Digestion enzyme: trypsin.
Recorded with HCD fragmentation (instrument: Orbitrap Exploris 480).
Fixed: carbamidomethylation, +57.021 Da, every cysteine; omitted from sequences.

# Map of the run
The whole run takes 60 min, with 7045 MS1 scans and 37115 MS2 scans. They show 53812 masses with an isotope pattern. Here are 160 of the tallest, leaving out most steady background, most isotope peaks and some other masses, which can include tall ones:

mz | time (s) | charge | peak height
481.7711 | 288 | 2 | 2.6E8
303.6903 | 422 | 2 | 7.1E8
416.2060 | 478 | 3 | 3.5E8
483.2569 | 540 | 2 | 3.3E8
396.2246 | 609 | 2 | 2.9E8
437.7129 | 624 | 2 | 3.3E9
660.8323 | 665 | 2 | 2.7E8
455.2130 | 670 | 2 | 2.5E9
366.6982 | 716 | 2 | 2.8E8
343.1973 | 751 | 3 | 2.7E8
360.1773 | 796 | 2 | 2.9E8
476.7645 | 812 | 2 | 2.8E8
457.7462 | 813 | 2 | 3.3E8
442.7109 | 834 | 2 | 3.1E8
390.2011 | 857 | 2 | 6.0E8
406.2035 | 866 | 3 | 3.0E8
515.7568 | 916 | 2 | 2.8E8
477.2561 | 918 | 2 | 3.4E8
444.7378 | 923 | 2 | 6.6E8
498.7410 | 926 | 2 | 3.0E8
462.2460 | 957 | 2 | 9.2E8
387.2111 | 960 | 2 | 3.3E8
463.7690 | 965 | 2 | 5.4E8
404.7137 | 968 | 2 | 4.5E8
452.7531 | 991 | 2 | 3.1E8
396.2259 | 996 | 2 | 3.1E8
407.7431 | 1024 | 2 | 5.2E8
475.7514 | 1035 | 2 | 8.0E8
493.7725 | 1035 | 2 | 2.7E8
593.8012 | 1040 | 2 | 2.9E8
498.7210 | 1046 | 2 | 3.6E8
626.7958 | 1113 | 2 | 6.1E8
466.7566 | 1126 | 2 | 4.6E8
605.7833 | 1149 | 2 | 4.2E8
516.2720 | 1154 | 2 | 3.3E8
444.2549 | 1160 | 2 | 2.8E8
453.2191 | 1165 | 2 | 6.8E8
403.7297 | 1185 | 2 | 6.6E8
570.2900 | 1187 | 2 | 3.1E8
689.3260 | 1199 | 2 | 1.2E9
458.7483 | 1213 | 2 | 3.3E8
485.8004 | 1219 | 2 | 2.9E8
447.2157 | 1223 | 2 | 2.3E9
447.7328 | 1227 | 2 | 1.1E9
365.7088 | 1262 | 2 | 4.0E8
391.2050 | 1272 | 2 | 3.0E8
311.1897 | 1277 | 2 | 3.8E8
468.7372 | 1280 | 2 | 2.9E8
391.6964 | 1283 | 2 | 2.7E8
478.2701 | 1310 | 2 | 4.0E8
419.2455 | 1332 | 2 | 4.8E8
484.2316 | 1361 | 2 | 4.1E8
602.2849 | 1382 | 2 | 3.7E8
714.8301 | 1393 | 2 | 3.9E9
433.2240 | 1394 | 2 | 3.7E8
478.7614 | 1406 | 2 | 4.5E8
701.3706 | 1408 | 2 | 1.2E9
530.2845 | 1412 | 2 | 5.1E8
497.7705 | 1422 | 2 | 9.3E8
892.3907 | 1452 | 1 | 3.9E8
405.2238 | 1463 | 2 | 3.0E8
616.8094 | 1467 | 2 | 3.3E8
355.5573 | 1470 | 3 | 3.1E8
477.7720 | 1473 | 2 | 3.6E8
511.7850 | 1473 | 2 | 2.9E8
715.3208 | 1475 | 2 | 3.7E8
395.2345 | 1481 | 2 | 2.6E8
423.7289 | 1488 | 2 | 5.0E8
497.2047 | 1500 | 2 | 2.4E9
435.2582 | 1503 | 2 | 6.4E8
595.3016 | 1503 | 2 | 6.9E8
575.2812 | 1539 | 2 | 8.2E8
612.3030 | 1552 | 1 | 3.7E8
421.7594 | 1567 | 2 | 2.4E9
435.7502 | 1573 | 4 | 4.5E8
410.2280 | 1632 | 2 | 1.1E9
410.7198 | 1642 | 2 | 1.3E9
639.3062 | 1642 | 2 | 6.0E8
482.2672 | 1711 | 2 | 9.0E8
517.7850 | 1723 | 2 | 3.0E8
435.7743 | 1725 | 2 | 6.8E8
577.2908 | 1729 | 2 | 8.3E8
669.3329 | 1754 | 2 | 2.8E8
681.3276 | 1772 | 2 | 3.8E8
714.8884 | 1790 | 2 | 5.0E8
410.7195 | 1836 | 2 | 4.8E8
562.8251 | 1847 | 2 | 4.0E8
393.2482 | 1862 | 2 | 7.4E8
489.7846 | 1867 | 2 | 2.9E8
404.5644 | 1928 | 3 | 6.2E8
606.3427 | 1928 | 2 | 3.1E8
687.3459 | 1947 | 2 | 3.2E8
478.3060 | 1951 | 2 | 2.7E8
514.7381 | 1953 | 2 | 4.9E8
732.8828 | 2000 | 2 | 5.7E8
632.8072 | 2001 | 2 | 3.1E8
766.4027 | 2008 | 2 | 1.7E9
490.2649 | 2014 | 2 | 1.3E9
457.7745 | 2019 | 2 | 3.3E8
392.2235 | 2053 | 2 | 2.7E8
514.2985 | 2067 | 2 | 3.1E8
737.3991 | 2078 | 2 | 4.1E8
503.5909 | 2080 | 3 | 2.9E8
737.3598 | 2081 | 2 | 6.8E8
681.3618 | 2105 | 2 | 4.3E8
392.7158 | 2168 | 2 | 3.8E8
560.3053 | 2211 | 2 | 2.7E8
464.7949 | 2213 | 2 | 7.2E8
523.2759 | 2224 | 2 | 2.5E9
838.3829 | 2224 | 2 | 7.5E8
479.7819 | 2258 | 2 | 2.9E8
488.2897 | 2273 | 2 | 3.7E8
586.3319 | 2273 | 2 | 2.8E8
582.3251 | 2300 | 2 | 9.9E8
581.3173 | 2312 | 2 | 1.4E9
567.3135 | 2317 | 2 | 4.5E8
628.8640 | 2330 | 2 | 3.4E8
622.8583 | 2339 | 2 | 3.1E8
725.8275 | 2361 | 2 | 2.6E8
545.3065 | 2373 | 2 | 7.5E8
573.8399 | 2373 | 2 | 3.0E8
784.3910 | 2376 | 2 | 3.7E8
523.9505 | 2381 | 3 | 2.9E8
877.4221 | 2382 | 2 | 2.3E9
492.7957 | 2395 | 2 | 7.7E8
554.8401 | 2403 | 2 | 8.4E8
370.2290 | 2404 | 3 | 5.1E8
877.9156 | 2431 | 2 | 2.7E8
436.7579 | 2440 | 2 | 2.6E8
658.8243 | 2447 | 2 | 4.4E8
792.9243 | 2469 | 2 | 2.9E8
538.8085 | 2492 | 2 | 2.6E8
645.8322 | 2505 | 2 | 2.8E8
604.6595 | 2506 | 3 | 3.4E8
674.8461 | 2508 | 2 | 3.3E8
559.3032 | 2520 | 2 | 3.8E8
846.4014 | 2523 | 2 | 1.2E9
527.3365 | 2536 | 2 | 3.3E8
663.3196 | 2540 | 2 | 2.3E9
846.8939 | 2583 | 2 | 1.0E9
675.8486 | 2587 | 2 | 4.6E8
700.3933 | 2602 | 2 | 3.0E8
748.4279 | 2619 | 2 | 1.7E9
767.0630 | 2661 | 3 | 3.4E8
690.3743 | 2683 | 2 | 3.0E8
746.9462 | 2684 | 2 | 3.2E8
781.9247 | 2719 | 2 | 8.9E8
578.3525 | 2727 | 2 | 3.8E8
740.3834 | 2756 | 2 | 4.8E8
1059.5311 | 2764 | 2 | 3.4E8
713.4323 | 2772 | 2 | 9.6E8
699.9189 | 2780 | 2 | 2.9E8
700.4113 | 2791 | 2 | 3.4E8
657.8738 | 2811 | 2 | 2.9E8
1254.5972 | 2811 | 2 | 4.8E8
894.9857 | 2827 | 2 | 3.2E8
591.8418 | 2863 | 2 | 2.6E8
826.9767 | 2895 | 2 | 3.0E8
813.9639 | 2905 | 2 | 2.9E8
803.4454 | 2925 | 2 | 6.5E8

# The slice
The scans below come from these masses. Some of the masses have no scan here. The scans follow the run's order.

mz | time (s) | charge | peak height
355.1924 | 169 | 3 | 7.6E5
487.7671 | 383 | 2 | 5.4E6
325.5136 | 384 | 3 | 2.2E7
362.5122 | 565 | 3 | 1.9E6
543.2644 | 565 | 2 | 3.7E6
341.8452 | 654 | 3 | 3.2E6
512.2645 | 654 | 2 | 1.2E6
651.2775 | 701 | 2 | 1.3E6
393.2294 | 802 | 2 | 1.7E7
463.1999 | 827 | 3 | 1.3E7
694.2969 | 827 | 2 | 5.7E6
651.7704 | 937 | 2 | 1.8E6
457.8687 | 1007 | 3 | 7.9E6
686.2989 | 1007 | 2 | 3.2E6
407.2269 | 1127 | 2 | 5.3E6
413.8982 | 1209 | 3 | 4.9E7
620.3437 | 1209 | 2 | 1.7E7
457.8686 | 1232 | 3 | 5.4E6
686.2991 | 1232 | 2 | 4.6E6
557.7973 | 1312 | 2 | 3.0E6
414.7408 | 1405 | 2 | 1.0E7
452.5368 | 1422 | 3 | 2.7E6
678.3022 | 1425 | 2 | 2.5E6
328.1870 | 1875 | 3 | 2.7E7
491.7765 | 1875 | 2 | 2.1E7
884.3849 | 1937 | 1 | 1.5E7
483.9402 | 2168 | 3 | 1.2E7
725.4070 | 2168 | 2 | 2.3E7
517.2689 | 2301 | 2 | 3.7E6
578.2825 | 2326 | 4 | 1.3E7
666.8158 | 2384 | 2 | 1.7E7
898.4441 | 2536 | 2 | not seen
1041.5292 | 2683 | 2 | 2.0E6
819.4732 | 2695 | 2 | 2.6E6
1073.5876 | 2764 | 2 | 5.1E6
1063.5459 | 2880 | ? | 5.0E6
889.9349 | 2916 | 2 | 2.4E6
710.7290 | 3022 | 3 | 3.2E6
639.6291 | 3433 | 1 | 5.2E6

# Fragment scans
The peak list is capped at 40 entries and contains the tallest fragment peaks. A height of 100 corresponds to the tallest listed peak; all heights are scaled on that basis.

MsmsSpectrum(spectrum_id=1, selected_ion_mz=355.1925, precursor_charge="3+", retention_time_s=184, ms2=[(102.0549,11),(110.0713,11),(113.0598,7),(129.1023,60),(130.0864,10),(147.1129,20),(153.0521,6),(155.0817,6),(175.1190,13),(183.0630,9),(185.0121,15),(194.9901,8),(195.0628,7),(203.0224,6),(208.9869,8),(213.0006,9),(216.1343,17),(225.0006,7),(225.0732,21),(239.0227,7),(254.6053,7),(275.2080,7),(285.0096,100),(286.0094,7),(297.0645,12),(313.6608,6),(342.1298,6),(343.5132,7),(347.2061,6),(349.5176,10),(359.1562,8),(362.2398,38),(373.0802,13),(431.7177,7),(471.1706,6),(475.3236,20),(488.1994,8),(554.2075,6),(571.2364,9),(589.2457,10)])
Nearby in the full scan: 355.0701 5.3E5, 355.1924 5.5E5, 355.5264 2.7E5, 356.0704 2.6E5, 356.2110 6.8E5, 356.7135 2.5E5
Identified fragments: 147.1129 = y1 | 275.2080 = y2 | 362.2398 = y3 | 475.3236 = y4 | 359.1562 = b3 | 488.1994 = b4 | 589.2457 = b5 | 129.1023 = y1-18 | 130.0864 = y1-17 | 342.1298 = b3-17 | 471.1706 = b4-17 | 571.2364 = b5-18 | 216.1343 = a2 | 349.5176 = p-17^3+ | 102.0549 = immonium E
First choice: KDDETLSKK, 99%

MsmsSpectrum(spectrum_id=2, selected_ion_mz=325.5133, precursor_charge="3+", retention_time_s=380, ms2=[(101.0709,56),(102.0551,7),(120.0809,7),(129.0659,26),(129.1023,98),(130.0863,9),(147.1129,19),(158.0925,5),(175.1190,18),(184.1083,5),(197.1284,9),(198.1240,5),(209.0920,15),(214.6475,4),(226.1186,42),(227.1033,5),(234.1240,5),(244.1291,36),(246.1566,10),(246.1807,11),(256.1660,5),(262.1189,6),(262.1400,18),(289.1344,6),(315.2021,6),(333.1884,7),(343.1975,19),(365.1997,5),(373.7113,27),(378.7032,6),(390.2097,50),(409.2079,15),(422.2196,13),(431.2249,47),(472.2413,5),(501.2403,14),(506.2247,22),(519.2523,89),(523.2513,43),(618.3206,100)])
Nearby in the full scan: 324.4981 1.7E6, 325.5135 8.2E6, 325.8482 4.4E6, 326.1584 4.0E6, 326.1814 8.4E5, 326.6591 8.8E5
Identified fragments: 175.1190 = y1 | 246.1566 = y2 | 333.1884 = y3 | 390.2097 = y4 | 519.2523 = y5 | 618.3206 = y6 | 373.7113 = y7^2+ | 431.2249 = y8^2+ | 158.0925 = y1-17 | 501.2403 = y5-18 | 422.2196 = y8-18^2+ | 244.1291 = internal DK | 343.1975 = internal DKV | 472.2413 = internal DKVE | 102.0551 = immonium E
First choice: LDKVEGSAR, 99%

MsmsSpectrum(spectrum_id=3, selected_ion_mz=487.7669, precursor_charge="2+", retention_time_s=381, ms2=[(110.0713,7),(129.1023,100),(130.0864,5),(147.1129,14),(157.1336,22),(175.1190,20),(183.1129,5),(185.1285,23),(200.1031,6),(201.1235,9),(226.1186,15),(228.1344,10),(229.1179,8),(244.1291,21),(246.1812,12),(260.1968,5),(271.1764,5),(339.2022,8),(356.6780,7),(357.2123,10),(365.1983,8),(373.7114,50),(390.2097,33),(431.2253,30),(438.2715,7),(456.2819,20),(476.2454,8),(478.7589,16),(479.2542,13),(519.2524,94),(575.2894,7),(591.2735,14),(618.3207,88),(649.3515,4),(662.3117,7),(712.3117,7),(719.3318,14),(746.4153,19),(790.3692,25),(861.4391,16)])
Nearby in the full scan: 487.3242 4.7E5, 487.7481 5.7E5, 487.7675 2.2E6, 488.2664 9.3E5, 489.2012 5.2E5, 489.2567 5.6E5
The same neutral mass as scan 2, at another charge and at about the same time. Shared peaks include scan 2's y1, y4, y5, y6, y7^2+ and y8^2+.
Identified fragments: 175.1190 = y1 | 390.2097 = y4 | 519.2524 = y5 | 618.3207 = y6 | 746.4153 = y7 | 373.7114 = y7^2+ | 861.4391 = y8 | 431.2253 = y8^2+ | 229.1179 = b2 | 357.2123 = b3 | 456.2819 = b4 | 339.2022 = b3-18 | 438.2715 = b4-18 | 356.6780 = b7-17^2+ | 201.1235 = a2 | 478.7589 = p-18^2+ | 479.2542 = p-17^2+ | 244.1291 = internal DK
First choice: LDKVEGSAR, 99%

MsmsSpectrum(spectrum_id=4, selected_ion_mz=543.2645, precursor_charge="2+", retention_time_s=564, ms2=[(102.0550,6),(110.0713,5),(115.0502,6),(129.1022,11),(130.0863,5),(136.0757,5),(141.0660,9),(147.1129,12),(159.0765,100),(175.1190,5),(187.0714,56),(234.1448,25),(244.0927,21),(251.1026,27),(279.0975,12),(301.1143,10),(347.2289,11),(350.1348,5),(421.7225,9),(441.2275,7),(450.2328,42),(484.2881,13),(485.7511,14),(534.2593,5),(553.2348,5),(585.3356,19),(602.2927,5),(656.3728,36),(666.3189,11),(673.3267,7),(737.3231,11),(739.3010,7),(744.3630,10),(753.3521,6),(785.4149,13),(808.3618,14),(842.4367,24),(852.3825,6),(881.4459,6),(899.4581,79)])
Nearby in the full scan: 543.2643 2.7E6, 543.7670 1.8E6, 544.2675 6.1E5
Identified fragments: 147.1129 = y1 | 234.1448 = y2 | 347.2289 = y3 | 484.2881 = y4 | 585.3356 = y5 | 656.3728 = y6 | 785.4149 = y7 | 842.4367 = y8 | 421.7225 = y8^2+ | 899.4581 = y9 | 450.2328 = y9^2+ | 485.7511 = y10^2+ | 187.0714 = b2 | 244.0927 = b3 | 301.1143 = b4 | 739.3010 = b8 | 852.3825 = b9 | 129.1022 = y1-18 | 130.0863 = y1-17 | 881.4459 = y9-18 | 441.2275 = y9-18^2+ | 159.0765 = a2 | 534.2593 = p-18^2+ | 115.0502 = internal GG | 102.0550 = immonium E | 110.0713 = immonium H
First choice: DAGGEATHLSK, 99%

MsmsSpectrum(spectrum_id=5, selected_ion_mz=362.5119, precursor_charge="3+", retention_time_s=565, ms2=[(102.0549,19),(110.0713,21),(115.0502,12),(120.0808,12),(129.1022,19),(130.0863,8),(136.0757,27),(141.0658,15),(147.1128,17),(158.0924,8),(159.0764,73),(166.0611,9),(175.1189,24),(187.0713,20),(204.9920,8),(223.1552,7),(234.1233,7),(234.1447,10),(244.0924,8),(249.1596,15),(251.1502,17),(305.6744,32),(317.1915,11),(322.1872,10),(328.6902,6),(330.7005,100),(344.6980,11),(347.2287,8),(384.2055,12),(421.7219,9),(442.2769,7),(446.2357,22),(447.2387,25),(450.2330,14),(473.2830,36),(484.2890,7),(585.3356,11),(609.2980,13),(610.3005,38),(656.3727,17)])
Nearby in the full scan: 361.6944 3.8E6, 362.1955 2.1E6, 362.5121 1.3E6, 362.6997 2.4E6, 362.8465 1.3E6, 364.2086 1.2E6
Same neutral mass as scan 4, at another charge and at about the same time. Shared peaks include that scan's y1, y2, y3, y4, y5, y6, y8^2+ and y9^2+.
Identified fragments: 147.1128 = y1 | 234.1447 = y2 | 347.2287 = y3 | 484.2890 = y4 | 585.3356 = y5 | 656.3727 = y6 | 328.6902 = y6^2+ | 421.7219 = y8^2+ | 450.2330 = y9^2+ | 187.0713 = b2 | 244.0924 = b3 | 129.1022 = y1-18 | 130.0863 = y1-17 | 384.2055 = y7-18^2+ | 159.0764 = a2 | 102.0549 = immonium E | 110.0713 = immonium H
First choice: DAGGEATHLSK, 99%

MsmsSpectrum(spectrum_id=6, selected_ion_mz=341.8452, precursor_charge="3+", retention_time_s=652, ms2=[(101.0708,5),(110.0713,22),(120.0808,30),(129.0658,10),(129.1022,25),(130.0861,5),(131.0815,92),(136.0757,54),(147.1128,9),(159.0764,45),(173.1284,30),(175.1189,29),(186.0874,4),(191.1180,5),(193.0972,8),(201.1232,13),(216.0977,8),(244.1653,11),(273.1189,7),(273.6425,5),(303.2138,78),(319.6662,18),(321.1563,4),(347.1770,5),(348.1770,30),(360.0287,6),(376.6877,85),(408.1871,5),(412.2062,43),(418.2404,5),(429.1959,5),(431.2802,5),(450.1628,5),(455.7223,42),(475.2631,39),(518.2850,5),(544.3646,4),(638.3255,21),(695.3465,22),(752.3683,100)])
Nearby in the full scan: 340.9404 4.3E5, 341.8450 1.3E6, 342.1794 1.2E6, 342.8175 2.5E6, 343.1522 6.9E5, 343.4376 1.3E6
Identified fragments: 175.1189 = y1 | 303.2138 = y2 | 418.2404 = y3 | 475.2631 = y4 | 638.3255 = y5 | 319.6662 = y5^2+ | 695.3465 = y6 | 348.1770 = y6^2+ | 752.3683 = y7 | 376.6877 = y7^2+ | 412.2062 = y8^2+ | 455.7223 = y9^2+ | 201.1232 = b2 | 173.1284 = a2 | 244.1653 = a3 | 101.0708 = internal AG-28 | 129.0658 = internal AG | 131.0815 = internal SA-28 | 159.0764 = internal SA | 186.0874 = internal AGG | 216.0977 = internal SAG | 273.1189 = internal SAGG | 136.0757 = immonium Y
First choice: ISAGGYGDKR, 99%

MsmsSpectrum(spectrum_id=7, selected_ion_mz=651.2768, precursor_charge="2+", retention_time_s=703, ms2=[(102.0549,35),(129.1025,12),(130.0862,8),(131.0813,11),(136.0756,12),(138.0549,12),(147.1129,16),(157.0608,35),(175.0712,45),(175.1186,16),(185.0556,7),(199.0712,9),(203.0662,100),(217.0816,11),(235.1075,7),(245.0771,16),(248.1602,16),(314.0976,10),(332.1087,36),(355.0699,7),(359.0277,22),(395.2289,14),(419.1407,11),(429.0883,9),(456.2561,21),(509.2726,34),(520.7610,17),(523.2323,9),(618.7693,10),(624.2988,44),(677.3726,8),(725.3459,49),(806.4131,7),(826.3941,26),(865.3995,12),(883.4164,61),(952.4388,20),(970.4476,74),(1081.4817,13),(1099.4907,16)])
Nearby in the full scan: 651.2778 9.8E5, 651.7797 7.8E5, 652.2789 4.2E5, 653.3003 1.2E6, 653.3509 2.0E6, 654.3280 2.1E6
Identified fragments: 147.1129 = y1 | 248.1602 = y2 | 395.2289 = y3 | 509.2726 = y4 | 624.2988 = y5 | 725.3459 = y6 | 826.3941 = y7 | 883.4164 = y8 | 970.4476 = y9 | 1099.4907 = y10 | 203.0662 = b2 | 332.1087 = b3 | 419.1407 = b4 | 129.1025 = y1-18 | 130.0862 = y1-17 | 865.3995 = y8-18 | 952.4388 = y9-18 | 1081.4817 = y10-18 | 185.0556 = b2-18 | 314.0976 = b3-18 | 175.0712 = a2 | 199.0712 = internal ES-18 | 217.0816 = internal ES | 245.0771 = internal DE | 102.0549 = immonium E
First choice: SDESGTTDNFTK, 99%

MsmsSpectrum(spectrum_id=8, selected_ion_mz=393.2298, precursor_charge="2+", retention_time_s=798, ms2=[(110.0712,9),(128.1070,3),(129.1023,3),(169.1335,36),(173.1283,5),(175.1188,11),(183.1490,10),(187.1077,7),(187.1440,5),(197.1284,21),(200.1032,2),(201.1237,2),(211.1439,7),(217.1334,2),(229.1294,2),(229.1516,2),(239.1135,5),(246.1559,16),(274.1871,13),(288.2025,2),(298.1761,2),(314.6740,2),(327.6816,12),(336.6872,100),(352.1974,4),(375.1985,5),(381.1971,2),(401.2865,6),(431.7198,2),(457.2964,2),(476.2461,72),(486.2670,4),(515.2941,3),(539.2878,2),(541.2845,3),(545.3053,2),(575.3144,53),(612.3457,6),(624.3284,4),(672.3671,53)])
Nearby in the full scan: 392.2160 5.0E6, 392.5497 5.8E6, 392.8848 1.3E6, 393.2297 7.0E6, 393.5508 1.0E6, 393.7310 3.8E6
Identified fragments: 175.1188 = y1 | 246.1559 = y2 | 375.1985 = y3 | 476.2461 = y4 | 575.3144 = y5 | 672.3671 = y6 | 336.6872 = y6^2+ | 211.1439 = b2 | 229.1294 = y2-17 | 327.6816 = y6-18^2+ | 183.1490 = a2 | 169.1335 = internal PV-28 | 173.1283 = internal VT-28 | 197.1284 = internal PV | 201.1237 = internal VT | 298.1761 = internal PVT
First choice: IPVTEAR, 99%

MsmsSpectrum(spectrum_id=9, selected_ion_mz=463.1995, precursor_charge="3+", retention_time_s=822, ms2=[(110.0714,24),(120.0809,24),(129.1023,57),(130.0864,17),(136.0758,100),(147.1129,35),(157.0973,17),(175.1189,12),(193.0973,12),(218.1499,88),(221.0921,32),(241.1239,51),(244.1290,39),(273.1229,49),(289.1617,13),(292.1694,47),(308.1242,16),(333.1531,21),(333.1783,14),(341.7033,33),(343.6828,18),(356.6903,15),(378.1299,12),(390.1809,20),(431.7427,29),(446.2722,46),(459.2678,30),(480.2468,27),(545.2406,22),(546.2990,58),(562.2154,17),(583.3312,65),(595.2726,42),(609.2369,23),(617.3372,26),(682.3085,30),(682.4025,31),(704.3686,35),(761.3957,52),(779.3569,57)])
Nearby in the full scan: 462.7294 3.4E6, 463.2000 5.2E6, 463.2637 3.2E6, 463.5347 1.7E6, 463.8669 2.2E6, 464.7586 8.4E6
Identified fragments: 147.1129 = y1 | 218.1499 = y2 | 333.1783 = y3 | 480.2468 = y4 | 595.2726 = y5 | 682.3085 = y6 | 779.3569 = y7 | 390.1809 = y7^2+ | 609.2369 = b5 | 129.1023 = y1-18 | 130.0864 = y1-17 | 545.2406 = b5-64 | 378.1299 = internal DFD | 562.2154 = internal PSDFD | 120.0809 = immonium F
First choice: M(ox)KGEM(ox)PSDFDAK, 99%

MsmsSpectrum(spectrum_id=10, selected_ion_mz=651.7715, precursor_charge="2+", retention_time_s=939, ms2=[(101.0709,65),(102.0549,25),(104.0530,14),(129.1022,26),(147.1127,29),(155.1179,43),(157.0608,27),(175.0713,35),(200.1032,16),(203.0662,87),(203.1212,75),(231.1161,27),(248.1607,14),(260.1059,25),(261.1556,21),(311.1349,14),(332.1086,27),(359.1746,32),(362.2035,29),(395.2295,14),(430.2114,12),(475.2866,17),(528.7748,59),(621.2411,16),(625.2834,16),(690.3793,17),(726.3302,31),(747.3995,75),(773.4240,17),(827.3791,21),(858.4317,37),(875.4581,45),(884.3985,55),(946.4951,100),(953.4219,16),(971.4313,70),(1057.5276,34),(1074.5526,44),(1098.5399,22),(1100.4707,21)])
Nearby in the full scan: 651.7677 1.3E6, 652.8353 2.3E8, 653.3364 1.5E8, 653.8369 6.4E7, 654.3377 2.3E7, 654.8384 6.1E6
Relative to scan 7, this peptide measures about 0.99 Da heavier. Recurring here: that scan's b2, b3, y1, y2 and y3. Moved by the same mass: that scan's y5 to 625.2834, y6 to 726.3302, y7 to 827.3791, y8 to 884.3985, y9 to 971.4313.
Identified fragments: 147.1127 = y1 | 248.1607 = y2 | 395.2295 = y3 | 625.2834 = y5 | 726.3302 = y6 | 827.3791 = y7 | 884.3985 = y8 | 971.4313 = y9 | 1100.4707 = y10 | 203.0662 = b2 | 332.1086 = b3 | 129.1022 = y1-18 | 953.4219 = y9-18 | 175.0713 = a2 | 102.0549 = immonium E
First choice: SDESGTTDN(deam)FTK, 98%

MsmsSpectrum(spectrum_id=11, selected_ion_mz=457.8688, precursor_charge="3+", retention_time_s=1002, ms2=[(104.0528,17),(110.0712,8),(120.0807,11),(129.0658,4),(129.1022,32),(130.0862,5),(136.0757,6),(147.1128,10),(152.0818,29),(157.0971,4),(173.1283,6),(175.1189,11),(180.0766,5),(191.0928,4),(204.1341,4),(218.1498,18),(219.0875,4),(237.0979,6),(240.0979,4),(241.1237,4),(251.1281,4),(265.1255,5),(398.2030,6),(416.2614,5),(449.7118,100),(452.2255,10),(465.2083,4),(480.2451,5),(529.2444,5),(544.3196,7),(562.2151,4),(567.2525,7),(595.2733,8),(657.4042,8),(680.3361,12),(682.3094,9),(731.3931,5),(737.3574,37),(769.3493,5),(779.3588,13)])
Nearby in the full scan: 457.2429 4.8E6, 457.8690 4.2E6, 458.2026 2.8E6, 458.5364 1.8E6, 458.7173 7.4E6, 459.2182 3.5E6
Against scan 9, the neutral mass is about 15.99 Da lighter. The peaks in common include scan 9's y1, y2, y4, y5, y6 and y7.
Identified fragments: 147.1128 = y1 | 218.1498 = y2 | 480.2451 = y4 | 595.2733 = y5 | 682.3094 = y6 | 779.3588 = y7 | 129.1022 = y1-18 | 130.0862 = y1-17 | 529.2444 = b5-64 | 562.2151 = internal PSDFD | 104.0528 = immonium M | 120.0807 = immonium F
First choice: MKGEM(ox)PSDFDAK, 60%; alternatively M(ox)KGEMPSDFDAK, 35%

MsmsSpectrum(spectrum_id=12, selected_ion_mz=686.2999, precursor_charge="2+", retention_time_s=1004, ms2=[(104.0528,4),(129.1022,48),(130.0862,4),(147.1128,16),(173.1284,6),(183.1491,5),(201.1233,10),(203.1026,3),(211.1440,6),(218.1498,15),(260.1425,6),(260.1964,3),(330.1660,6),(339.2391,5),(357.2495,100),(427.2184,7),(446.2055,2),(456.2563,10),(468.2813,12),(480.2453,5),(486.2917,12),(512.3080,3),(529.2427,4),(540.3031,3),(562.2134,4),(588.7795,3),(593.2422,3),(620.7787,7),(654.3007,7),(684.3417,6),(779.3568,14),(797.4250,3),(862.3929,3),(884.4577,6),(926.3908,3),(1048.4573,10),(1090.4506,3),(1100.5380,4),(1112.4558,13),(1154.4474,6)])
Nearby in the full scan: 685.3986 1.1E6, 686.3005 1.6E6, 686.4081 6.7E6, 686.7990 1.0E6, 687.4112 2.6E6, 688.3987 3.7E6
Compared with scan 9, the neutral mass is about 15.99 Da lighter. Shared peaks include scan 9's y1, y2, y4 and y7. Shifted by that mass: that scan's b5 to 593.2422.
Identified fragments: 147.1128 = y1 | 218.1498 = y2 | 480.2453 = y4 | 779.3568 = y7 | 926.3908 = y8 | 1112.4558 = y10 | 620.7787 = y11^2+ | 260.1425 = b2 | 446.2055 = b4 | 593.2422 = b5 | 1154.4474 = b10 | 129.1022 = y1-18 | 130.0862 = y1-17 | 201.1233 = y2-17 | 862.3929 = y8-64 | 1048.4573 = y10-64 | 588.7795 = y11-64^2+ | 529.2427 = b5-64 | 1090.4506 = b10-64 | 654.3007 = p-64^2+ | 562.2134 = internal PSDFD | 104.0528 = immonium M
First choice: MKGEM(ox)PSDFDAK, 99%

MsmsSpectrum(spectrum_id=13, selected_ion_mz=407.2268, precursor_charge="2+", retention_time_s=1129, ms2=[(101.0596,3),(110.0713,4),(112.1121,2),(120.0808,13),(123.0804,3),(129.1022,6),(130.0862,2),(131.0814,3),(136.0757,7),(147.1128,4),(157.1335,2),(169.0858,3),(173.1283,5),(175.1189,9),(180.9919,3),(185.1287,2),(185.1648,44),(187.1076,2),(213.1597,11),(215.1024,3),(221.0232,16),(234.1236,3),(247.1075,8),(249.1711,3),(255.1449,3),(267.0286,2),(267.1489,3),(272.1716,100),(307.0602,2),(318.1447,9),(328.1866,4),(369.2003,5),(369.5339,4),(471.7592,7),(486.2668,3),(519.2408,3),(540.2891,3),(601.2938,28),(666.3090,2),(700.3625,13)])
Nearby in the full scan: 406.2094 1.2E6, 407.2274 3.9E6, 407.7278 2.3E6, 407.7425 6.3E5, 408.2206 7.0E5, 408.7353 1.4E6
Identified fragments: 175.1189 = y1 | 272.1716 = y2 | 486.2668 = y4 | 601.2938 = y5 | 700.3625 = y6 | 213.1597 = b2 | 328.1866 = b3 | 255.1449 = y2-17 | 185.1648 = a2 | 187.1076 = internal VD-28 | 215.1024 = internal VD
First choice: IVDVDPR, 99%

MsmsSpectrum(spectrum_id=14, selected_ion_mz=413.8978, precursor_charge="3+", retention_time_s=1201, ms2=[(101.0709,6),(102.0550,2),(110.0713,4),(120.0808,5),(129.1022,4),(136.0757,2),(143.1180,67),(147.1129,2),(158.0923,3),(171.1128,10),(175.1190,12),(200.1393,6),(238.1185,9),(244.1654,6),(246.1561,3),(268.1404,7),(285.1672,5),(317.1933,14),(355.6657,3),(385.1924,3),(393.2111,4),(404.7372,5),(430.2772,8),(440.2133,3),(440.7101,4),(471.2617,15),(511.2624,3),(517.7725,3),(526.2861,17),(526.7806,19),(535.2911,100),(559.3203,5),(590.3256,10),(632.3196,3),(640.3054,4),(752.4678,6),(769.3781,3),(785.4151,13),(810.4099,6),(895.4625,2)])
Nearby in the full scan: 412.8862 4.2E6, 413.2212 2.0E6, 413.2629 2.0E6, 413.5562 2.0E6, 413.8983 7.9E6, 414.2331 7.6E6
Identified fragments: 175.1190 = y1 | 246.1561 = y2 | 317.1933 = y3 | 430.2772 = y4 | 559.3203 = y5 | 785.4151 = y7 | 393.2111 = y7^2+ | 471.2617 = y8^2+ | 535.2911 = y9^2+ | 171.1128 = b2 | 810.4099 = b7 | 158.0923 = y1-17 | 526.2861 = y9-18^2+ | 526.7806 = y9-17^2+ | 143.1180 = a2 | 285.1672 = internal QR | 511.2624 = internal QRPE | 101.0709 = immonium Q | 102.0550 = immonium E
First choice: GLQRPEEIAAR, 99%

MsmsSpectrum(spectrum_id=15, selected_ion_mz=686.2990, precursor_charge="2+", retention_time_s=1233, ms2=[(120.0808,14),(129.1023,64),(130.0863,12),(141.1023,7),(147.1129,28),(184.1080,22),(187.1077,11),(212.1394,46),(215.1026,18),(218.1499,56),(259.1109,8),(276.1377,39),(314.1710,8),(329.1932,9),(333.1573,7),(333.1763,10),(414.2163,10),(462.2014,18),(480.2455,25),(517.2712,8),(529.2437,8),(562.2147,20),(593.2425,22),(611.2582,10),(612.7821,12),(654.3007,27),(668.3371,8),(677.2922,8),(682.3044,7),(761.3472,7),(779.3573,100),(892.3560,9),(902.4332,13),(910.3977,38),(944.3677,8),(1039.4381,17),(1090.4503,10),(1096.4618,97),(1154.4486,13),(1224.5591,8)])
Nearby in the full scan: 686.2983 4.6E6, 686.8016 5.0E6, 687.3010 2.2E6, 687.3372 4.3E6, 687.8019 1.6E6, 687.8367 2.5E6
The same precursor as scan 12, but 4 min later. A modification may sit on another residue here, which would move the fragments between the two sites. Shared peaks include scan 12's b5, b10, y1, y2, y4 and y7.
Identified fragments: 147.1129 = y1 | 218.1499 = y2 | 333.1763 = y3 | 480.2455 = y4 | 682.3044 = y6 | 779.3573 = y7 | 910.3977 = y8 | 1096.4618 = y10 | 1224.5591 = y11 | 612.7821 = y11^2+ | 276.1377 = b2 | 333.1573 = b3 | 462.2014 = b4 | 593.2425 = b5 | 892.3560 = b8 | 1154.4486 = b10 | 129.1023 = y1-18 | 130.0863 = y1-17 | 761.3472 = y7-18 | 212.1394 = b2-64 | 259.1109 = b2-17 | 529.2437 = b5-64 | 1090.4503 = b10-64 | 654.3007 = p-64^2+ | 677.2922 = p-18^2+ | 562.2147 = internal PSDFD | 120.0808 = immonium F
First choice: M(ox)KGEMPSDFDAK, 99%

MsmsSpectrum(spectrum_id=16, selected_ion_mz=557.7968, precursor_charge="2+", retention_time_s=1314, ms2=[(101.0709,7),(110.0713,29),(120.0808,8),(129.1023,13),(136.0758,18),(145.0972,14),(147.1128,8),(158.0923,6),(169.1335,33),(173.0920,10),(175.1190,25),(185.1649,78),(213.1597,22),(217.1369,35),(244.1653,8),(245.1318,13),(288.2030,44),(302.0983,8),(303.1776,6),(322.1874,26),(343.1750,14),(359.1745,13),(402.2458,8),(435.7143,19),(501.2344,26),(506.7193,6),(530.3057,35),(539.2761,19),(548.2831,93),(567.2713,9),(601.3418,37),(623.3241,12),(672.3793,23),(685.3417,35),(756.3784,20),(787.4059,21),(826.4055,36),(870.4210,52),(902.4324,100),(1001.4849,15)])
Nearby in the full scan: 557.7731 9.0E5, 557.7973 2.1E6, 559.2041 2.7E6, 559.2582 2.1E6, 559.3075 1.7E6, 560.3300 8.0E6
Identified fragments: 175.1190 = y1 | 303.1776 = y3 | 402.2458 = y4 | 530.3057 = y6 | 601.3418 = y7 | 672.3793 = y8 | 787.4059 = y9 | 902.4324 = y10 | 213.1597 = b2 | 158.0923 = y1-17 | 185.1649 = a2 | 302.0983 = internal DDA
First choice: LVDDAAGAVAGR, 99%

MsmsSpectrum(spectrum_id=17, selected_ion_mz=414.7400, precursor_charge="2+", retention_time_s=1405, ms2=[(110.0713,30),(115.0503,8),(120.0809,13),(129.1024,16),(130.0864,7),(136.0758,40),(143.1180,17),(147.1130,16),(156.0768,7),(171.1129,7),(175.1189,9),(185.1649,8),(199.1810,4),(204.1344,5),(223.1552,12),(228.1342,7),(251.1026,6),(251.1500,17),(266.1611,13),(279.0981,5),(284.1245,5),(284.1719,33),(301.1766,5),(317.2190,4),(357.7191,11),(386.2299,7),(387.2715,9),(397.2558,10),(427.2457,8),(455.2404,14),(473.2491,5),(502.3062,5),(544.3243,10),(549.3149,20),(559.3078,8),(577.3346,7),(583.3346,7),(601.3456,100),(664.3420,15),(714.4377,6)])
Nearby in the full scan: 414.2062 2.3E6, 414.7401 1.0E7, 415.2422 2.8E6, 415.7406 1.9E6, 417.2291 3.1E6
Identified fragments: 147.1130 = y1 | 284.1719 = y2 | 397.2558 = y3 | 544.3243 = y4 | 601.3456 = y5 | 301.1766 = y5^2+ | 357.7191 = y6^2+ | 386.2299 = y7^2+ | 115.0503 = b2 | 228.1342 = b3 | 129.1024 = y1-18 | 130.0864 = y1-17 | 266.1611 = y2-18 | 143.1180 = internal GI-28 | 171.1129 = internal GI | 223.1552 = internal IH-28 | 251.1500 = internal IH | 455.2404 = internal GFIH | 110.0713 = immonium H | 120.0809 = immonium F
First choice: GGIGFIHK, 99%

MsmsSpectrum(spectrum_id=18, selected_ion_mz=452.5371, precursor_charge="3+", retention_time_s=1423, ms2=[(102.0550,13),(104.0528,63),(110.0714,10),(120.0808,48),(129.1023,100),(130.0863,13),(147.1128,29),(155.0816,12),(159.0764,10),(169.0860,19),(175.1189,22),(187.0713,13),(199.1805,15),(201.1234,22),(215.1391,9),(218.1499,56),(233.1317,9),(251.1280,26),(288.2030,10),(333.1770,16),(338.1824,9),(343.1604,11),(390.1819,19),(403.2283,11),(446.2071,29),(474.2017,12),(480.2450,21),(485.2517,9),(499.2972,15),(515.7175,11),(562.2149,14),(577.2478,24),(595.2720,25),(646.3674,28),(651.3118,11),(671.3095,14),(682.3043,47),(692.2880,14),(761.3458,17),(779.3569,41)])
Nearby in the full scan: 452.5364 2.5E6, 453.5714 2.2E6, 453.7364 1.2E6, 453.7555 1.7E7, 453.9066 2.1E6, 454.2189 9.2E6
Against scan 15, this peptide measures about 15.99 Da lighter. Recurring here: scan 15's y1, y2, y3, y4, y6 and y7. Moved by the same mass: that scan's b4 to 446.2071, b5 to 577.2478.
Identified fragments: 147.1128 = y1 | 218.1499 = y2 | 333.1770 = y3 | 480.2450 = y4 | 595.2720 = y5 | 682.3043 = y6 | 779.3569 = y7 | 390.1819 = y7^2+ | 446.2071 = b4 | 577.2478 = b5 | 129.1023 = y1-18 | 130.0863 = y1-17 | 201.1234 = y2-17 | 159.0764 = internal GE-28 | 187.0713 = internal GE | 562.2149 = internal PSDFD | 102.0550 = immonium E | 104.0528 = immonium M | 120.0808 = immonium F
First choice: MKGEMPSDFDAK, 99%

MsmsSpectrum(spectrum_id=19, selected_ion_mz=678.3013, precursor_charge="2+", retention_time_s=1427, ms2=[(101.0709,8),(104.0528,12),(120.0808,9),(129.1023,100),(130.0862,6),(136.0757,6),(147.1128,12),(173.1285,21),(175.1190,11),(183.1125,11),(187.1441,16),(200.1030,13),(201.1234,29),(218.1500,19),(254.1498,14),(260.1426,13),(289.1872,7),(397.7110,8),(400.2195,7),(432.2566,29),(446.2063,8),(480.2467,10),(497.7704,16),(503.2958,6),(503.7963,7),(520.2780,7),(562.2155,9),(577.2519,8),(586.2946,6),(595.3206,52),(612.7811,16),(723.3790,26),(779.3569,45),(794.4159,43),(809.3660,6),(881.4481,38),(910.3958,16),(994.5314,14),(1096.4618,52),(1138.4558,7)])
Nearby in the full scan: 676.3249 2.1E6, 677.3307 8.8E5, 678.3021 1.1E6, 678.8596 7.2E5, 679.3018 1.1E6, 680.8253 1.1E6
Same neutral mass as scan 18, in a different charge state and at about the same time. The peaks in common include scan 18's b4, b5, y1, y2, y4 and y7.
Identified fragments: 147.1128 = y1 | 218.1500 = y2 | 480.2467 = y4 | 779.3569 = y7 | 910.3958 = y8 | 1096.4618 = y10 | 612.7811 = y11^2+ | 260.1426 = b2 | 446.2063 = b4 | 577.2519 = b5 | 1138.4558 = b10 | 129.1023 = y1-18 | 130.0862 = y1-17 | 201.1234 = y2-17 | 562.2155 = internal PSDFD | 104.0528 = immonium M | 120.0808 = immonium F
First choice: MKGEMPSDFDAK, 99%

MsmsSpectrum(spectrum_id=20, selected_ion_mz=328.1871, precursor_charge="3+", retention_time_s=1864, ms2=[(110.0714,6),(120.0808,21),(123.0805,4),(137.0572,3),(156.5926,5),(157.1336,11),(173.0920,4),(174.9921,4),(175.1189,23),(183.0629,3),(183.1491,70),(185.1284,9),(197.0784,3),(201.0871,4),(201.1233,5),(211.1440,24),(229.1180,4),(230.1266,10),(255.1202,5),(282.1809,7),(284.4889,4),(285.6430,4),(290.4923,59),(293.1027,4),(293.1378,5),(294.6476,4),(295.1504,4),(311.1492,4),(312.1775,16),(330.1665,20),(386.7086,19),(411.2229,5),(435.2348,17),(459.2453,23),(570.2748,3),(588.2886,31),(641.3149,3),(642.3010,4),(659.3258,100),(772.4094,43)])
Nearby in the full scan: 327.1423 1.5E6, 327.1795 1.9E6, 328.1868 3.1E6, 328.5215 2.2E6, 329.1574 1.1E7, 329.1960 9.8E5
Identified fragments: 175.1189 = y1 | 312.1775 = y2 | 156.5926 = y2^2+ | 459.2453 = y3 | 230.1266 = y3^2+ | 588.2886 = y4 | 294.6476 = y4^2+ | 659.3258 = y5 | 330.1665 = y5^2+ | 772.4094 = y6 | 386.7086 = y6^2+ | 435.2348 = y7^2+ | 290.4923 = y7^3+ | 211.1440 = b2 | 295.1504 = y2-17 | 570.2748 = y4-18 | 285.6430 = y4-18^2+ | 641.3149 = y5-18 | 642.3010 = y5-17 | 183.1491 = a2 | 157.1336 = internal LA-28 | 173.0920 = internal AE-28 | 185.1284 = internal LA | 201.0871 = internal AE | 282.1809 = internal PLA | 411.2229 = internal PLAE | 110.0714 = immonium H | 120.0808 = immonium F
First choice: LPLAEFHR, 99%

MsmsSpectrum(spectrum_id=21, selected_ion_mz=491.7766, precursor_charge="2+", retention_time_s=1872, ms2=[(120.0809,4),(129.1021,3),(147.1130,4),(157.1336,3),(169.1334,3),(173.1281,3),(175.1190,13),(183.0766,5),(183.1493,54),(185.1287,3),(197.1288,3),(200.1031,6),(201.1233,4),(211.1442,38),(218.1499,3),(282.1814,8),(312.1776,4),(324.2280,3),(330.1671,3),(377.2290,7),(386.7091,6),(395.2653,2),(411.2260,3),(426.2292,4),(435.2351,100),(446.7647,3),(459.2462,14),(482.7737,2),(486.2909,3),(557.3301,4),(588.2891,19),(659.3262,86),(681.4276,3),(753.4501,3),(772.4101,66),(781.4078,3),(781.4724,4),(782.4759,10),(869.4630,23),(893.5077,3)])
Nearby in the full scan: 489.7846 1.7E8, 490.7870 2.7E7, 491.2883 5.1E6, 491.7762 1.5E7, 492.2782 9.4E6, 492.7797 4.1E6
The same neutral mass as scan 20, in a different charge state and at about the same time. Shared peaks include that scan's y2, y3, y4, y5, y5^2+, y6, y6^2+ and y7^2+.
Identified fragments: 175.1190 = y1 | 312.1776 = y2 | 459.2462 = y3 | 588.2891 = y4 | 659.3262 = y5 | 330.1671 = y5^2+ | 772.4101 = y6 | 386.7091 = y6^2+ | 869.4630 = y7 | 435.2351 = y7^2+ | 211.1442 = b2 | 324.2280 = b3 | 395.2653 = b4 | 426.2292 = y7-18^2+ | 183.1493 = a2 | 482.7737 = p-18^2+ | 157.1336 = internal LA-28 | 185.1287 = internal LA | 282.1814 = internal PLA | 411.2260 = internal PLAE | 120.0809 = immonium F
First choice: LPLAEFHR, 99%

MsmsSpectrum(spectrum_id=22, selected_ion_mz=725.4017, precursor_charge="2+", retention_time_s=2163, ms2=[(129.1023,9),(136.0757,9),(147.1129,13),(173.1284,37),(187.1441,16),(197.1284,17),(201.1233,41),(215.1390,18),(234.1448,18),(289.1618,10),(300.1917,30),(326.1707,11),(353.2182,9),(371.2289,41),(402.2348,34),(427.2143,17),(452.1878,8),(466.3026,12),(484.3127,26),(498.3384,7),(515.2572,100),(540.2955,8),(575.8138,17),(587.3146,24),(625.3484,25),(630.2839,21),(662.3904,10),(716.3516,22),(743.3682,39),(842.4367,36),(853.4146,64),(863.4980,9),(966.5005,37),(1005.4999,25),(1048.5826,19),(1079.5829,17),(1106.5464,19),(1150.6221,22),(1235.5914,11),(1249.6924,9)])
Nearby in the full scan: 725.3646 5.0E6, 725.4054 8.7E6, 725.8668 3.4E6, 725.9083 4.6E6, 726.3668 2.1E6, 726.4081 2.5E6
Identified fragments: 147.1129 = y1 | 234.1448 = y2 | 402.2348 = y4 | 587.3146 = y7 | 716.3516 = y8 | 853.4146 = y9 | 427.2143 = y9^2+ | 966.5005 = y10 | 1079.5829 = y11 | 540.2955 = y11^2+ | 1150.6221 = y12 | 575.8138 = y12^2+ | 1249.6924 = y13 | 625.3484 = y13^2+ | 201.1233 = b2 | 300.1917 = b3 | 371.2289 = b4 | 484.3127 = b5 | 863.4980 = b8 | 1048.5826 = b11 | 129.1023 = y1-18 | 353.2182 = b4-18 | 466.3026 = b5-18 | 173.1284 = a2
First choice: SIVALIHEGGAPASK, 90%

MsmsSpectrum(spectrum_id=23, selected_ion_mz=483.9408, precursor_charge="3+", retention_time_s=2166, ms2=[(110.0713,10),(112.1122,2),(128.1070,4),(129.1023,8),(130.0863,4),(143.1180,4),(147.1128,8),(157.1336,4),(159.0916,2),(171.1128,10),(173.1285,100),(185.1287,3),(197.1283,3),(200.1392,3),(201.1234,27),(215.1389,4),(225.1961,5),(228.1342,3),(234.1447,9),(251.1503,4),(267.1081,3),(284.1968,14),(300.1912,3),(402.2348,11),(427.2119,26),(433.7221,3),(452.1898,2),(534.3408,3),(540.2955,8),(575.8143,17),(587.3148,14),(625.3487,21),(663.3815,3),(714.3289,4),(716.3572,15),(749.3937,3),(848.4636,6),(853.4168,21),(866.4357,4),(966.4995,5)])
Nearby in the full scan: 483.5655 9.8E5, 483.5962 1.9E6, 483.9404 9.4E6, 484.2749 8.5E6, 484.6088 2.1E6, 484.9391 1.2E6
The same neutral mass as scan 22, at another charge and at about the same time. The peaks in common include that scan's y7, y8, y9, y9^2+, y10, y11^2+, y12^2+ and y13^2+.
Identified fragments: 147.1128 = y1 | 234.1447 = y2 | 402.2348 = y4 | 587.3148 = y7 | 716.3572 = y8 | 853.4168 = y9 | 427.2119 = y9^2+ | 966.4995 = y10 | 540.2955 = y11^2+ | 575.8143 = y12^2+ | 625.3487 = y13^2+ | 201.1234 = b2 | 300.1912 = b3 | 129.1023 = y1-18 | 130.0863 = y1-17 | 228.1342 = y5-18^2+ | 173.1285 = a2 | 143.1180 = internal VA-28 | 157.1336 = internal AL-28 | 171.1128 = internal VA | 185.1287 = internal AL | 251.1503 = internal IH | 267.1081 = internal HE | 284.1968 = internal IVA | 110.0713 = immonium H
First choice: SIVALIHEGGAPASK, 99%

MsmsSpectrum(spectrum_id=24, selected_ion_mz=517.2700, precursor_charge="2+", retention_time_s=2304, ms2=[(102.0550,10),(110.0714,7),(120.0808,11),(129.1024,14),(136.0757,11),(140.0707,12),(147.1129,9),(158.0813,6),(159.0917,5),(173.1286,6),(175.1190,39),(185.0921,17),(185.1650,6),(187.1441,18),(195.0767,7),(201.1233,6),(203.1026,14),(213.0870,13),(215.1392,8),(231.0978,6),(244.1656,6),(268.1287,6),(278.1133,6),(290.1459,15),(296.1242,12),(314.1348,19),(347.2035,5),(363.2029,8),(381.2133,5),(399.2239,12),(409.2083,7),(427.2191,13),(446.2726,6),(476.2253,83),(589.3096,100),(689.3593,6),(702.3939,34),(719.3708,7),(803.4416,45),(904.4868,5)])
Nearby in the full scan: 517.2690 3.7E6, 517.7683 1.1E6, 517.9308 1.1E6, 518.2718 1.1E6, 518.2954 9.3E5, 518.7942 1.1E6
Identified fragments: 175.1190 = y1 | 290.1459 = y2 | 476.2253 = y3 | 589.3096 = y4 | 702.3939 = y5 | 803.4416 = y6 | 904.4868 = y7 | 231.0978 = b2 | 213.0870 = b2-18 | 314.1348 = b3-18 | 427.2191 = b4-18 | 102.0550 = a1 | 203.1026 = a2 | 187.1441 = internal TL-28 | 215.1392 = internal TL | 159.0917 = immonium W
First choice: ETTLLWDR, 99%

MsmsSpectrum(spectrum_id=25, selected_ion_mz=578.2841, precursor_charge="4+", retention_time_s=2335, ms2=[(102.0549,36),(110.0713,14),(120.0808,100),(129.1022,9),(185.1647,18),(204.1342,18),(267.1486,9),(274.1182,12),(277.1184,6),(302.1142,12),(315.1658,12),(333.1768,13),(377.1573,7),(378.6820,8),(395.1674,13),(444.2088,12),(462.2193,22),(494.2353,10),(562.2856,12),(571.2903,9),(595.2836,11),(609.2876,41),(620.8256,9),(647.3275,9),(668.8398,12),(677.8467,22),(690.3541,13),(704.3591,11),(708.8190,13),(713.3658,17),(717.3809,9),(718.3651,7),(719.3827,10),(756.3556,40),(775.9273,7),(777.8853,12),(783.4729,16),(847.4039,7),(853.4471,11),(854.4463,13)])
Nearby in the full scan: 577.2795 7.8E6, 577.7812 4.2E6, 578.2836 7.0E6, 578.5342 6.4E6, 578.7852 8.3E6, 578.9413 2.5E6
Identified fragments: 204.1342 = y2 | 333.1768 = y3 | 462.2193 = y4 | 609.2876 = y5 | 756.3556 = y6 | 378.6820 = y6^2+ | 395.1674 = b3 | 494.2353 = b4 | 595.2836 = b5 | 571.2903 = b10^2+ | 620.8256 = b11^2+ | 677.8467 = b12^2+ | 713.3658 = b13^2+ | 777.8853 = b14^2+ | 129.1022 = y1-18 | 315.1658 = y3-18 | 444.2088 = y4-18 | 377.1573 = b3-18 | 690.3541 = b6-18 | 562.2856 = b10-18^2+ | 668.8398 = b12-18^2+ | 704.3591 = b13-18^2+ | 102.0549 = a1 | 277.1184 = internal EF | 647.3275 = internal PAHQVN | 110.0713 = immonium H | 120.0808 = immonium F
First choice: EQHVTIPAHQVNAEFFEEGK, 99%

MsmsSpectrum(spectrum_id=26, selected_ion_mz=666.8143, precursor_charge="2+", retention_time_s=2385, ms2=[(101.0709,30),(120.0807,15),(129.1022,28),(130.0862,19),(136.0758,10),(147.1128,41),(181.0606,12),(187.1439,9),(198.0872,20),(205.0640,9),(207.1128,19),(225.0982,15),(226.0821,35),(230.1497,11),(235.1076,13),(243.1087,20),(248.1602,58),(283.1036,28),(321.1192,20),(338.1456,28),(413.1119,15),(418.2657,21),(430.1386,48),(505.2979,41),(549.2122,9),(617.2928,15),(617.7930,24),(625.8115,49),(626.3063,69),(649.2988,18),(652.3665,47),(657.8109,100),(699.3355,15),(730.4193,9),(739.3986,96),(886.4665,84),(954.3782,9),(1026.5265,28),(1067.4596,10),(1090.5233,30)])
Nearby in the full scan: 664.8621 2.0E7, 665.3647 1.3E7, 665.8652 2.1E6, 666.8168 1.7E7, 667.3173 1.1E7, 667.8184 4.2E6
Identified fragments: 147.1128 = y1 | 248.1602 = y2 | 418.2657 = y4 | 505.2979 = y5 | 652.3665 = y6 | 739.3986 = y7 | 886.4665 = y8 | 1090.5233 = y10 | 243.1087 = b2 | 129.1022 = y1-18 | 130.0862 = y1-17 | 230.1497 = y2-18 | 1026.5265 = y10-64 | 225.0982 = b2-18 | 226.0821 = b2-17 | 283.1036 = b3-17 | 430.1386 = b4-17 | 954.3782 = b9-18 | 1067.4596 = b10-18 | 101.0709 = a1 | 657.8109 = p-18^2+ | 205.0640 = internal GM(ox) | 207.1128 = internal FS-28 | 235.1076 = internal FS | 120.0807 = immonium F
First choice: QNGM(ox)FSFSGLTK, 99%

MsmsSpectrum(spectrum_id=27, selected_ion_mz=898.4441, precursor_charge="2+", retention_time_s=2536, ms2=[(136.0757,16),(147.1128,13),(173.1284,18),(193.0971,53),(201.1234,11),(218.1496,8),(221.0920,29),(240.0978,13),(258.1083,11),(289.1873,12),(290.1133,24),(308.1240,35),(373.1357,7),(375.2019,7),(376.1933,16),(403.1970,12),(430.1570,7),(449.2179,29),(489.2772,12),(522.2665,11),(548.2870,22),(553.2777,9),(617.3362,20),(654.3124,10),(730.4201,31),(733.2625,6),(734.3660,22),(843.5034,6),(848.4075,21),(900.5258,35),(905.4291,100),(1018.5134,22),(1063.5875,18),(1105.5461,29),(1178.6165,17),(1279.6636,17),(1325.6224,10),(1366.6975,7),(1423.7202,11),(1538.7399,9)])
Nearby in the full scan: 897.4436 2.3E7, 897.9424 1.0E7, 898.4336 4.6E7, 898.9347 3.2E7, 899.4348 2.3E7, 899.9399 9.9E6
Identified fragments: 522.2665 = y4 | 1325.6224 = y11 | 258.1083 = b3 | 654.3124 = y11-18^2+ | 240.0978 = b3-18 | 136.0757 = immonium Y
First choice: AADVILDEM(ox)LADPSYR at M+1, 30%

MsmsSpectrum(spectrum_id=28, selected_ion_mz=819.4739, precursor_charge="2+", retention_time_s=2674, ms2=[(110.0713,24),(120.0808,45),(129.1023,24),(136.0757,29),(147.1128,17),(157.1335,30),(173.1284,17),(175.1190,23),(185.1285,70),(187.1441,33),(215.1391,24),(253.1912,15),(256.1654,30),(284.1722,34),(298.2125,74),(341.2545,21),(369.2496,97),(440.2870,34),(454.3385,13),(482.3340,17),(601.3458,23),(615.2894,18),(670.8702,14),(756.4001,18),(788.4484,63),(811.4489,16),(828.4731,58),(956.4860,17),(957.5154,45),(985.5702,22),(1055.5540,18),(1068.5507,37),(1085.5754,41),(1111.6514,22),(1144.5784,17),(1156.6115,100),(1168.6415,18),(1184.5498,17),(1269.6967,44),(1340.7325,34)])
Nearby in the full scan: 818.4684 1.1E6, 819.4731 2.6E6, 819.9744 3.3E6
Compared with scan 17, the neutral mass is about 809.47 Da heavier. Shared peaks include that scan's y1, y2 and y5.
Identified fragments: 147.1128 = y1 | 284.1722 = y2 | 601.3458 = y5 | 828.4731 = y8 | 957.5154 = y9 | 1085.5754 = y10 | 1156.6115 = y11 | 1269.6967 = y12 | 1340.7325 = y13 | 670.8702 = y13^2+ | 185.1285 = b2 | 298.2125 = b3 | 369.2496 = b4 | 482.3340 = b5 | 129.1023 = y1-18 | 811.4489 = y8-17 | 1068.5507 = y10-17 | 157.1335 = a2 | 341.2545 = a4 | 454.3385 = a5 | 256.1654 = internal AIA | 110.0713 = immonium H | 120.0808 = immonium F
First choice: LAIALAQEGGIGFIHK, 99%

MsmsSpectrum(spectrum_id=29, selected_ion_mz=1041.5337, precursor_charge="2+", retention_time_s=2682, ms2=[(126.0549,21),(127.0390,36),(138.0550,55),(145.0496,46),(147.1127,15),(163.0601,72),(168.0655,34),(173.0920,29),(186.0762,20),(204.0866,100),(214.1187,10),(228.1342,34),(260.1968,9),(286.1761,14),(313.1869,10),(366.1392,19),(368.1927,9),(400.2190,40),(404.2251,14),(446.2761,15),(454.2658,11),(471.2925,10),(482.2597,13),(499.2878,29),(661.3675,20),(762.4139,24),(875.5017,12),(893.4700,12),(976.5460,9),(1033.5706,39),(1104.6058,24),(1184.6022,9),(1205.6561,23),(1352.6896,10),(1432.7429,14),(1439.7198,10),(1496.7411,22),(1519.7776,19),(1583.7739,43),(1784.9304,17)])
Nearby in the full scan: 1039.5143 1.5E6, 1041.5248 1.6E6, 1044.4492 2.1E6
Identified fragments: 147.1127 = y1 | 260.1968 = y2 | 446.2761 = y3 | 661.3675 = y5 | 762.4139 = y6 | 875.5017 = y7 | 976.5460 = y8 | 1033.5706 = y9 | 1104.6058 = y10 | 1205.6561 = y11 | 1352.6896 = y12 | 1439.7198 = y13 | 1496.7411 = y14 | 1583.7739 = y15 | 173.0920 = b2 | 286.1761 = b3 | 400.2190 = b4 | 499.2878 = b5 | 1432.7429 = y14-64 | 1519.7776 = y15-64 | 482.2597 = b5-17 | 471.2925 = a5 | 214.1187 = internal NV | 228.1342 = internal LN
First choice: TALNVSGSM(ox)TAGTLTSQWLK, 99%

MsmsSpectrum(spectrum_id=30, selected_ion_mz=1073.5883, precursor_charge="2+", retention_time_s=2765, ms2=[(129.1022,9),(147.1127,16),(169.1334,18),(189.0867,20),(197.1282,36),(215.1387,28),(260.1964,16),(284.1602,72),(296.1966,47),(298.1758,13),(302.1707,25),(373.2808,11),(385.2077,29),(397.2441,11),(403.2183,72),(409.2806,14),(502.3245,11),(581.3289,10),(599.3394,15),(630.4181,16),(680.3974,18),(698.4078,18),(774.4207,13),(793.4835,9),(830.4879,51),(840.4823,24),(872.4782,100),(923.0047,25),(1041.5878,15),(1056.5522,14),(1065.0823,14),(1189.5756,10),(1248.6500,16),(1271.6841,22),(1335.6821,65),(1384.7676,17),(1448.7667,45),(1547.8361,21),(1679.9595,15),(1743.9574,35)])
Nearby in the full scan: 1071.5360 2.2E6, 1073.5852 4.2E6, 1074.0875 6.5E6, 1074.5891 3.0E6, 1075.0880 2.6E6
Identified fragments: 147.1127 = y1 | 260.1964 = y2 | 373.2808 = y3 | 502.3245 = y4 | 630.4181 = y5 | 1248.6500 = y10 | 1335.6821 = y11 | 1448.7667 = y12 | 1547.8361 = y13 | 774.4207 = y13^2+ | 1743.9574 = y15 | 872.4782 = y15^2+ | 923.0047 = y16^2+ | 189.0867 = b2 | 302.1707 = b3 | 403.2183 = b4 | 599.3394 = b6 | 698.4078 = b7 | 129.1022 = y1-18 | 1271.6841 = y11-64 | 1384.7676 = y12-64 | 1679.9595 = y15-64 | 840.4823 = y15-64^2+ | 284.1602 = b3-18 | 385.2077 = b4-18 | 581.3289 = b6-18 | 680.3974 = b7-18 | 793.4835 = b8-18 | 1041.5878 = p-64^2+ | 1065.0823 = p-17^2+ | 169.1334 = internal PV-28 | 197.1282 = internal PV | 215.1387 = internal TL | 296.1966 = internal PVV | 298.1758 = internal TPV | 397.2441 = internal TPVV | 409.2806 = internal PVVI
First choice: STLTPVVISNM(ox)DEIKELIK, 99%

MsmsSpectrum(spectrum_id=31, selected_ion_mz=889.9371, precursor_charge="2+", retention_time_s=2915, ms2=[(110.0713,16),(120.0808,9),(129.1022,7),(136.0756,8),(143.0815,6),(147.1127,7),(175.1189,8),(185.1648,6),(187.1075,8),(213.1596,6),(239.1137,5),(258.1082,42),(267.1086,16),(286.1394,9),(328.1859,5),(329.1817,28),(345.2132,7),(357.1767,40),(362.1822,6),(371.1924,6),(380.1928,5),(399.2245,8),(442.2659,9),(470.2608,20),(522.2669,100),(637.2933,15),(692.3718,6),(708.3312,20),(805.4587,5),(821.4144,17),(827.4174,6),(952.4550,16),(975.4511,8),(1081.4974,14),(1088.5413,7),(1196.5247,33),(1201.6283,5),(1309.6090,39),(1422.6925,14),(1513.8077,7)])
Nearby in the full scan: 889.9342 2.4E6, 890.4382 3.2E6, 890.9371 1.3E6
Identified fragments: 175.1189 = y1 | 522.2669 = y4 | 637.2933 = y5 | 708.3312 = y6 | 821.4144 = y7 | 952.4550 = y8 | 1081.4974 = y9 | 1196.5247 = y10 | 1309.6090 = y11 | 1422.6925 = y12 | 143.0815 = b2 | 258.1082 = b3 | 357.1767 = b4 | 470.2608 = b5 | 827.4174 = b8 | 329.1817 = a4 | 442.2659 = a5 | 185.1648 = internal VI-28 | 213.1596 = internal VI | 286.1394 = internal ADV | 328.1859 = internal DVI | 399.2245 = internal ADVI | 136.0756 = immonium Y
First choice: AADVILDEMLADPSYR, 99%

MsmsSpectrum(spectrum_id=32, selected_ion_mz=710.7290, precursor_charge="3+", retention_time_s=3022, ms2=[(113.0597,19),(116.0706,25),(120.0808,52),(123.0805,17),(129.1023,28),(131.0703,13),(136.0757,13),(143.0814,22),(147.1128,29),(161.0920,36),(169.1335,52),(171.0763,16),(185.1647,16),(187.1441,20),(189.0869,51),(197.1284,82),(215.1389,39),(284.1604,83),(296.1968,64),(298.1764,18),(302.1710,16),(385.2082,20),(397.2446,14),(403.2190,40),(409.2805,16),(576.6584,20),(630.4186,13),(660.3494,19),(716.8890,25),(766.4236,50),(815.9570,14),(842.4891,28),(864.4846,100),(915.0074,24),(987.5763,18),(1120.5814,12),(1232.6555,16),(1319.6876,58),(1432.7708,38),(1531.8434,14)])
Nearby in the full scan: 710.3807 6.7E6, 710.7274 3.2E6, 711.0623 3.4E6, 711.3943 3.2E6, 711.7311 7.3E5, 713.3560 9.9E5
Against scan 30, this peptide measures about 16.00 Da lighter. Recurring here: that scan's b2, b3, b4, y1 and y5. Shifted by that mass, divided by the ion's charge: scan 30's y10 to 1232.6555, y11 to 1319.6876, y12 to 1432.7708, y13 to 1531.8434, y13^2+ to 766.4236.
Identified fragments: 147.1128 = y1 | 187.1441 = y3^2+ | 630.4186 = y5 | 987.5763 = y8 | 1232.6555 = y10 | 1319.6876 = y11 | 660.3494 = y11^2+ | 1432.7708 = y12 | 716.8890 = y12^2+ | 1531.8434 = y13 | 766.4236 = y13^2+ | 815.9570 = y14^2+ | 864.4846 = y15^2+ | 915.0074 = y16^2+ | 189.0869 = b2 | 302.1710 = b3 | 403.2190 = b4 | 129.1023 = y1-18 | 171.0763 = b2-18 | 284.1604 = b3-18 | 385.2082 = b4-18 | 161.0920 = a2 | 169.1335 = internal PV-28 | 197.1284 = internal PV | 215.1389 = internal TL | 296.1968 = internal PVV | 298.1764 = internal TPV | 397.2446 = internal TPVV | 409.2805 = internal PVVI
First choice: STLTPVVISNMDEIKELIK, 99%

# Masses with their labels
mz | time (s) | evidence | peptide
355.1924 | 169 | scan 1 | KDDETLSKK
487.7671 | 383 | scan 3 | LDKVEGSAR
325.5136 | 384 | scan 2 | LDKVEGSAR
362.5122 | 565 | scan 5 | DAGGEATHLSK
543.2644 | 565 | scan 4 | DAGGEATHLSK
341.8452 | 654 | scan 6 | ISAGGYGDKR
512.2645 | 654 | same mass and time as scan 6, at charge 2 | ISAGGYGDKR
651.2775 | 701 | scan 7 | SDESGTTDNFTK
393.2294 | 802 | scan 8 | IPVTEAR
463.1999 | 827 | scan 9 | M(ox)KGEM(ox)PSDFDAK
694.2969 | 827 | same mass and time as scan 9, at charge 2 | M(ox)KGEM(ox)PSDFDAK
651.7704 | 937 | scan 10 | SDESGTTDN(deam)FTK
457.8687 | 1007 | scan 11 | MKGEM(ox)PSDFDAK (site uncertain)
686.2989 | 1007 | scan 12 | MKGEM(ox)PSDFDAK
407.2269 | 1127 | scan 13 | IVDVDPR
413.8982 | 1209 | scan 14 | GLQRPEEIAAR
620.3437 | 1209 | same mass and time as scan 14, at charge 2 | GLQRPEEIAAR
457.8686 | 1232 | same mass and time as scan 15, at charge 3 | M(ox)KGEMPSDFDAK
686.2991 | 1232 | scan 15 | M(ox)KGEMPSDFDAK
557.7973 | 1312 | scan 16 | LVDDAAGAVAGR
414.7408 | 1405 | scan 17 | GGIGFIHK
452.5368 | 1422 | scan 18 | MKGEMPSDFDAK
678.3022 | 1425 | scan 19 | MKGEMPSDFDAK
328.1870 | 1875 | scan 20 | LPLAEFHR
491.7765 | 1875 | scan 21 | LPLAEFHR
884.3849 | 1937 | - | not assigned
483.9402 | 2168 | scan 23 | SIVALIHEGGAPASK
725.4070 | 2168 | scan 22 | SIVALIHEGGAPASK
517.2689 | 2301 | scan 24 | ETTLLWDR
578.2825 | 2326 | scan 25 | EQHVTIPAHQVNAEFFEEGK
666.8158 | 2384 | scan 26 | QNGM(ox)FSFSGLTK
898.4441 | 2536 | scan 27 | AADVILDEM(ox)LADPSYR at M+1 (only a guess)
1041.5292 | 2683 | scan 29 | TALNVSGSM(ox)TAGTLTSQWLK
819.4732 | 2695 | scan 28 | LAIALAQEGGIGFIHK
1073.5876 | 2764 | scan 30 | STLTPVVISNM(ox)DEIKELIK
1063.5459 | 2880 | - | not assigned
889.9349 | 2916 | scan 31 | AADVILDEMLADPSYR
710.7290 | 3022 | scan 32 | STLTPVVISNMDEIKELIK
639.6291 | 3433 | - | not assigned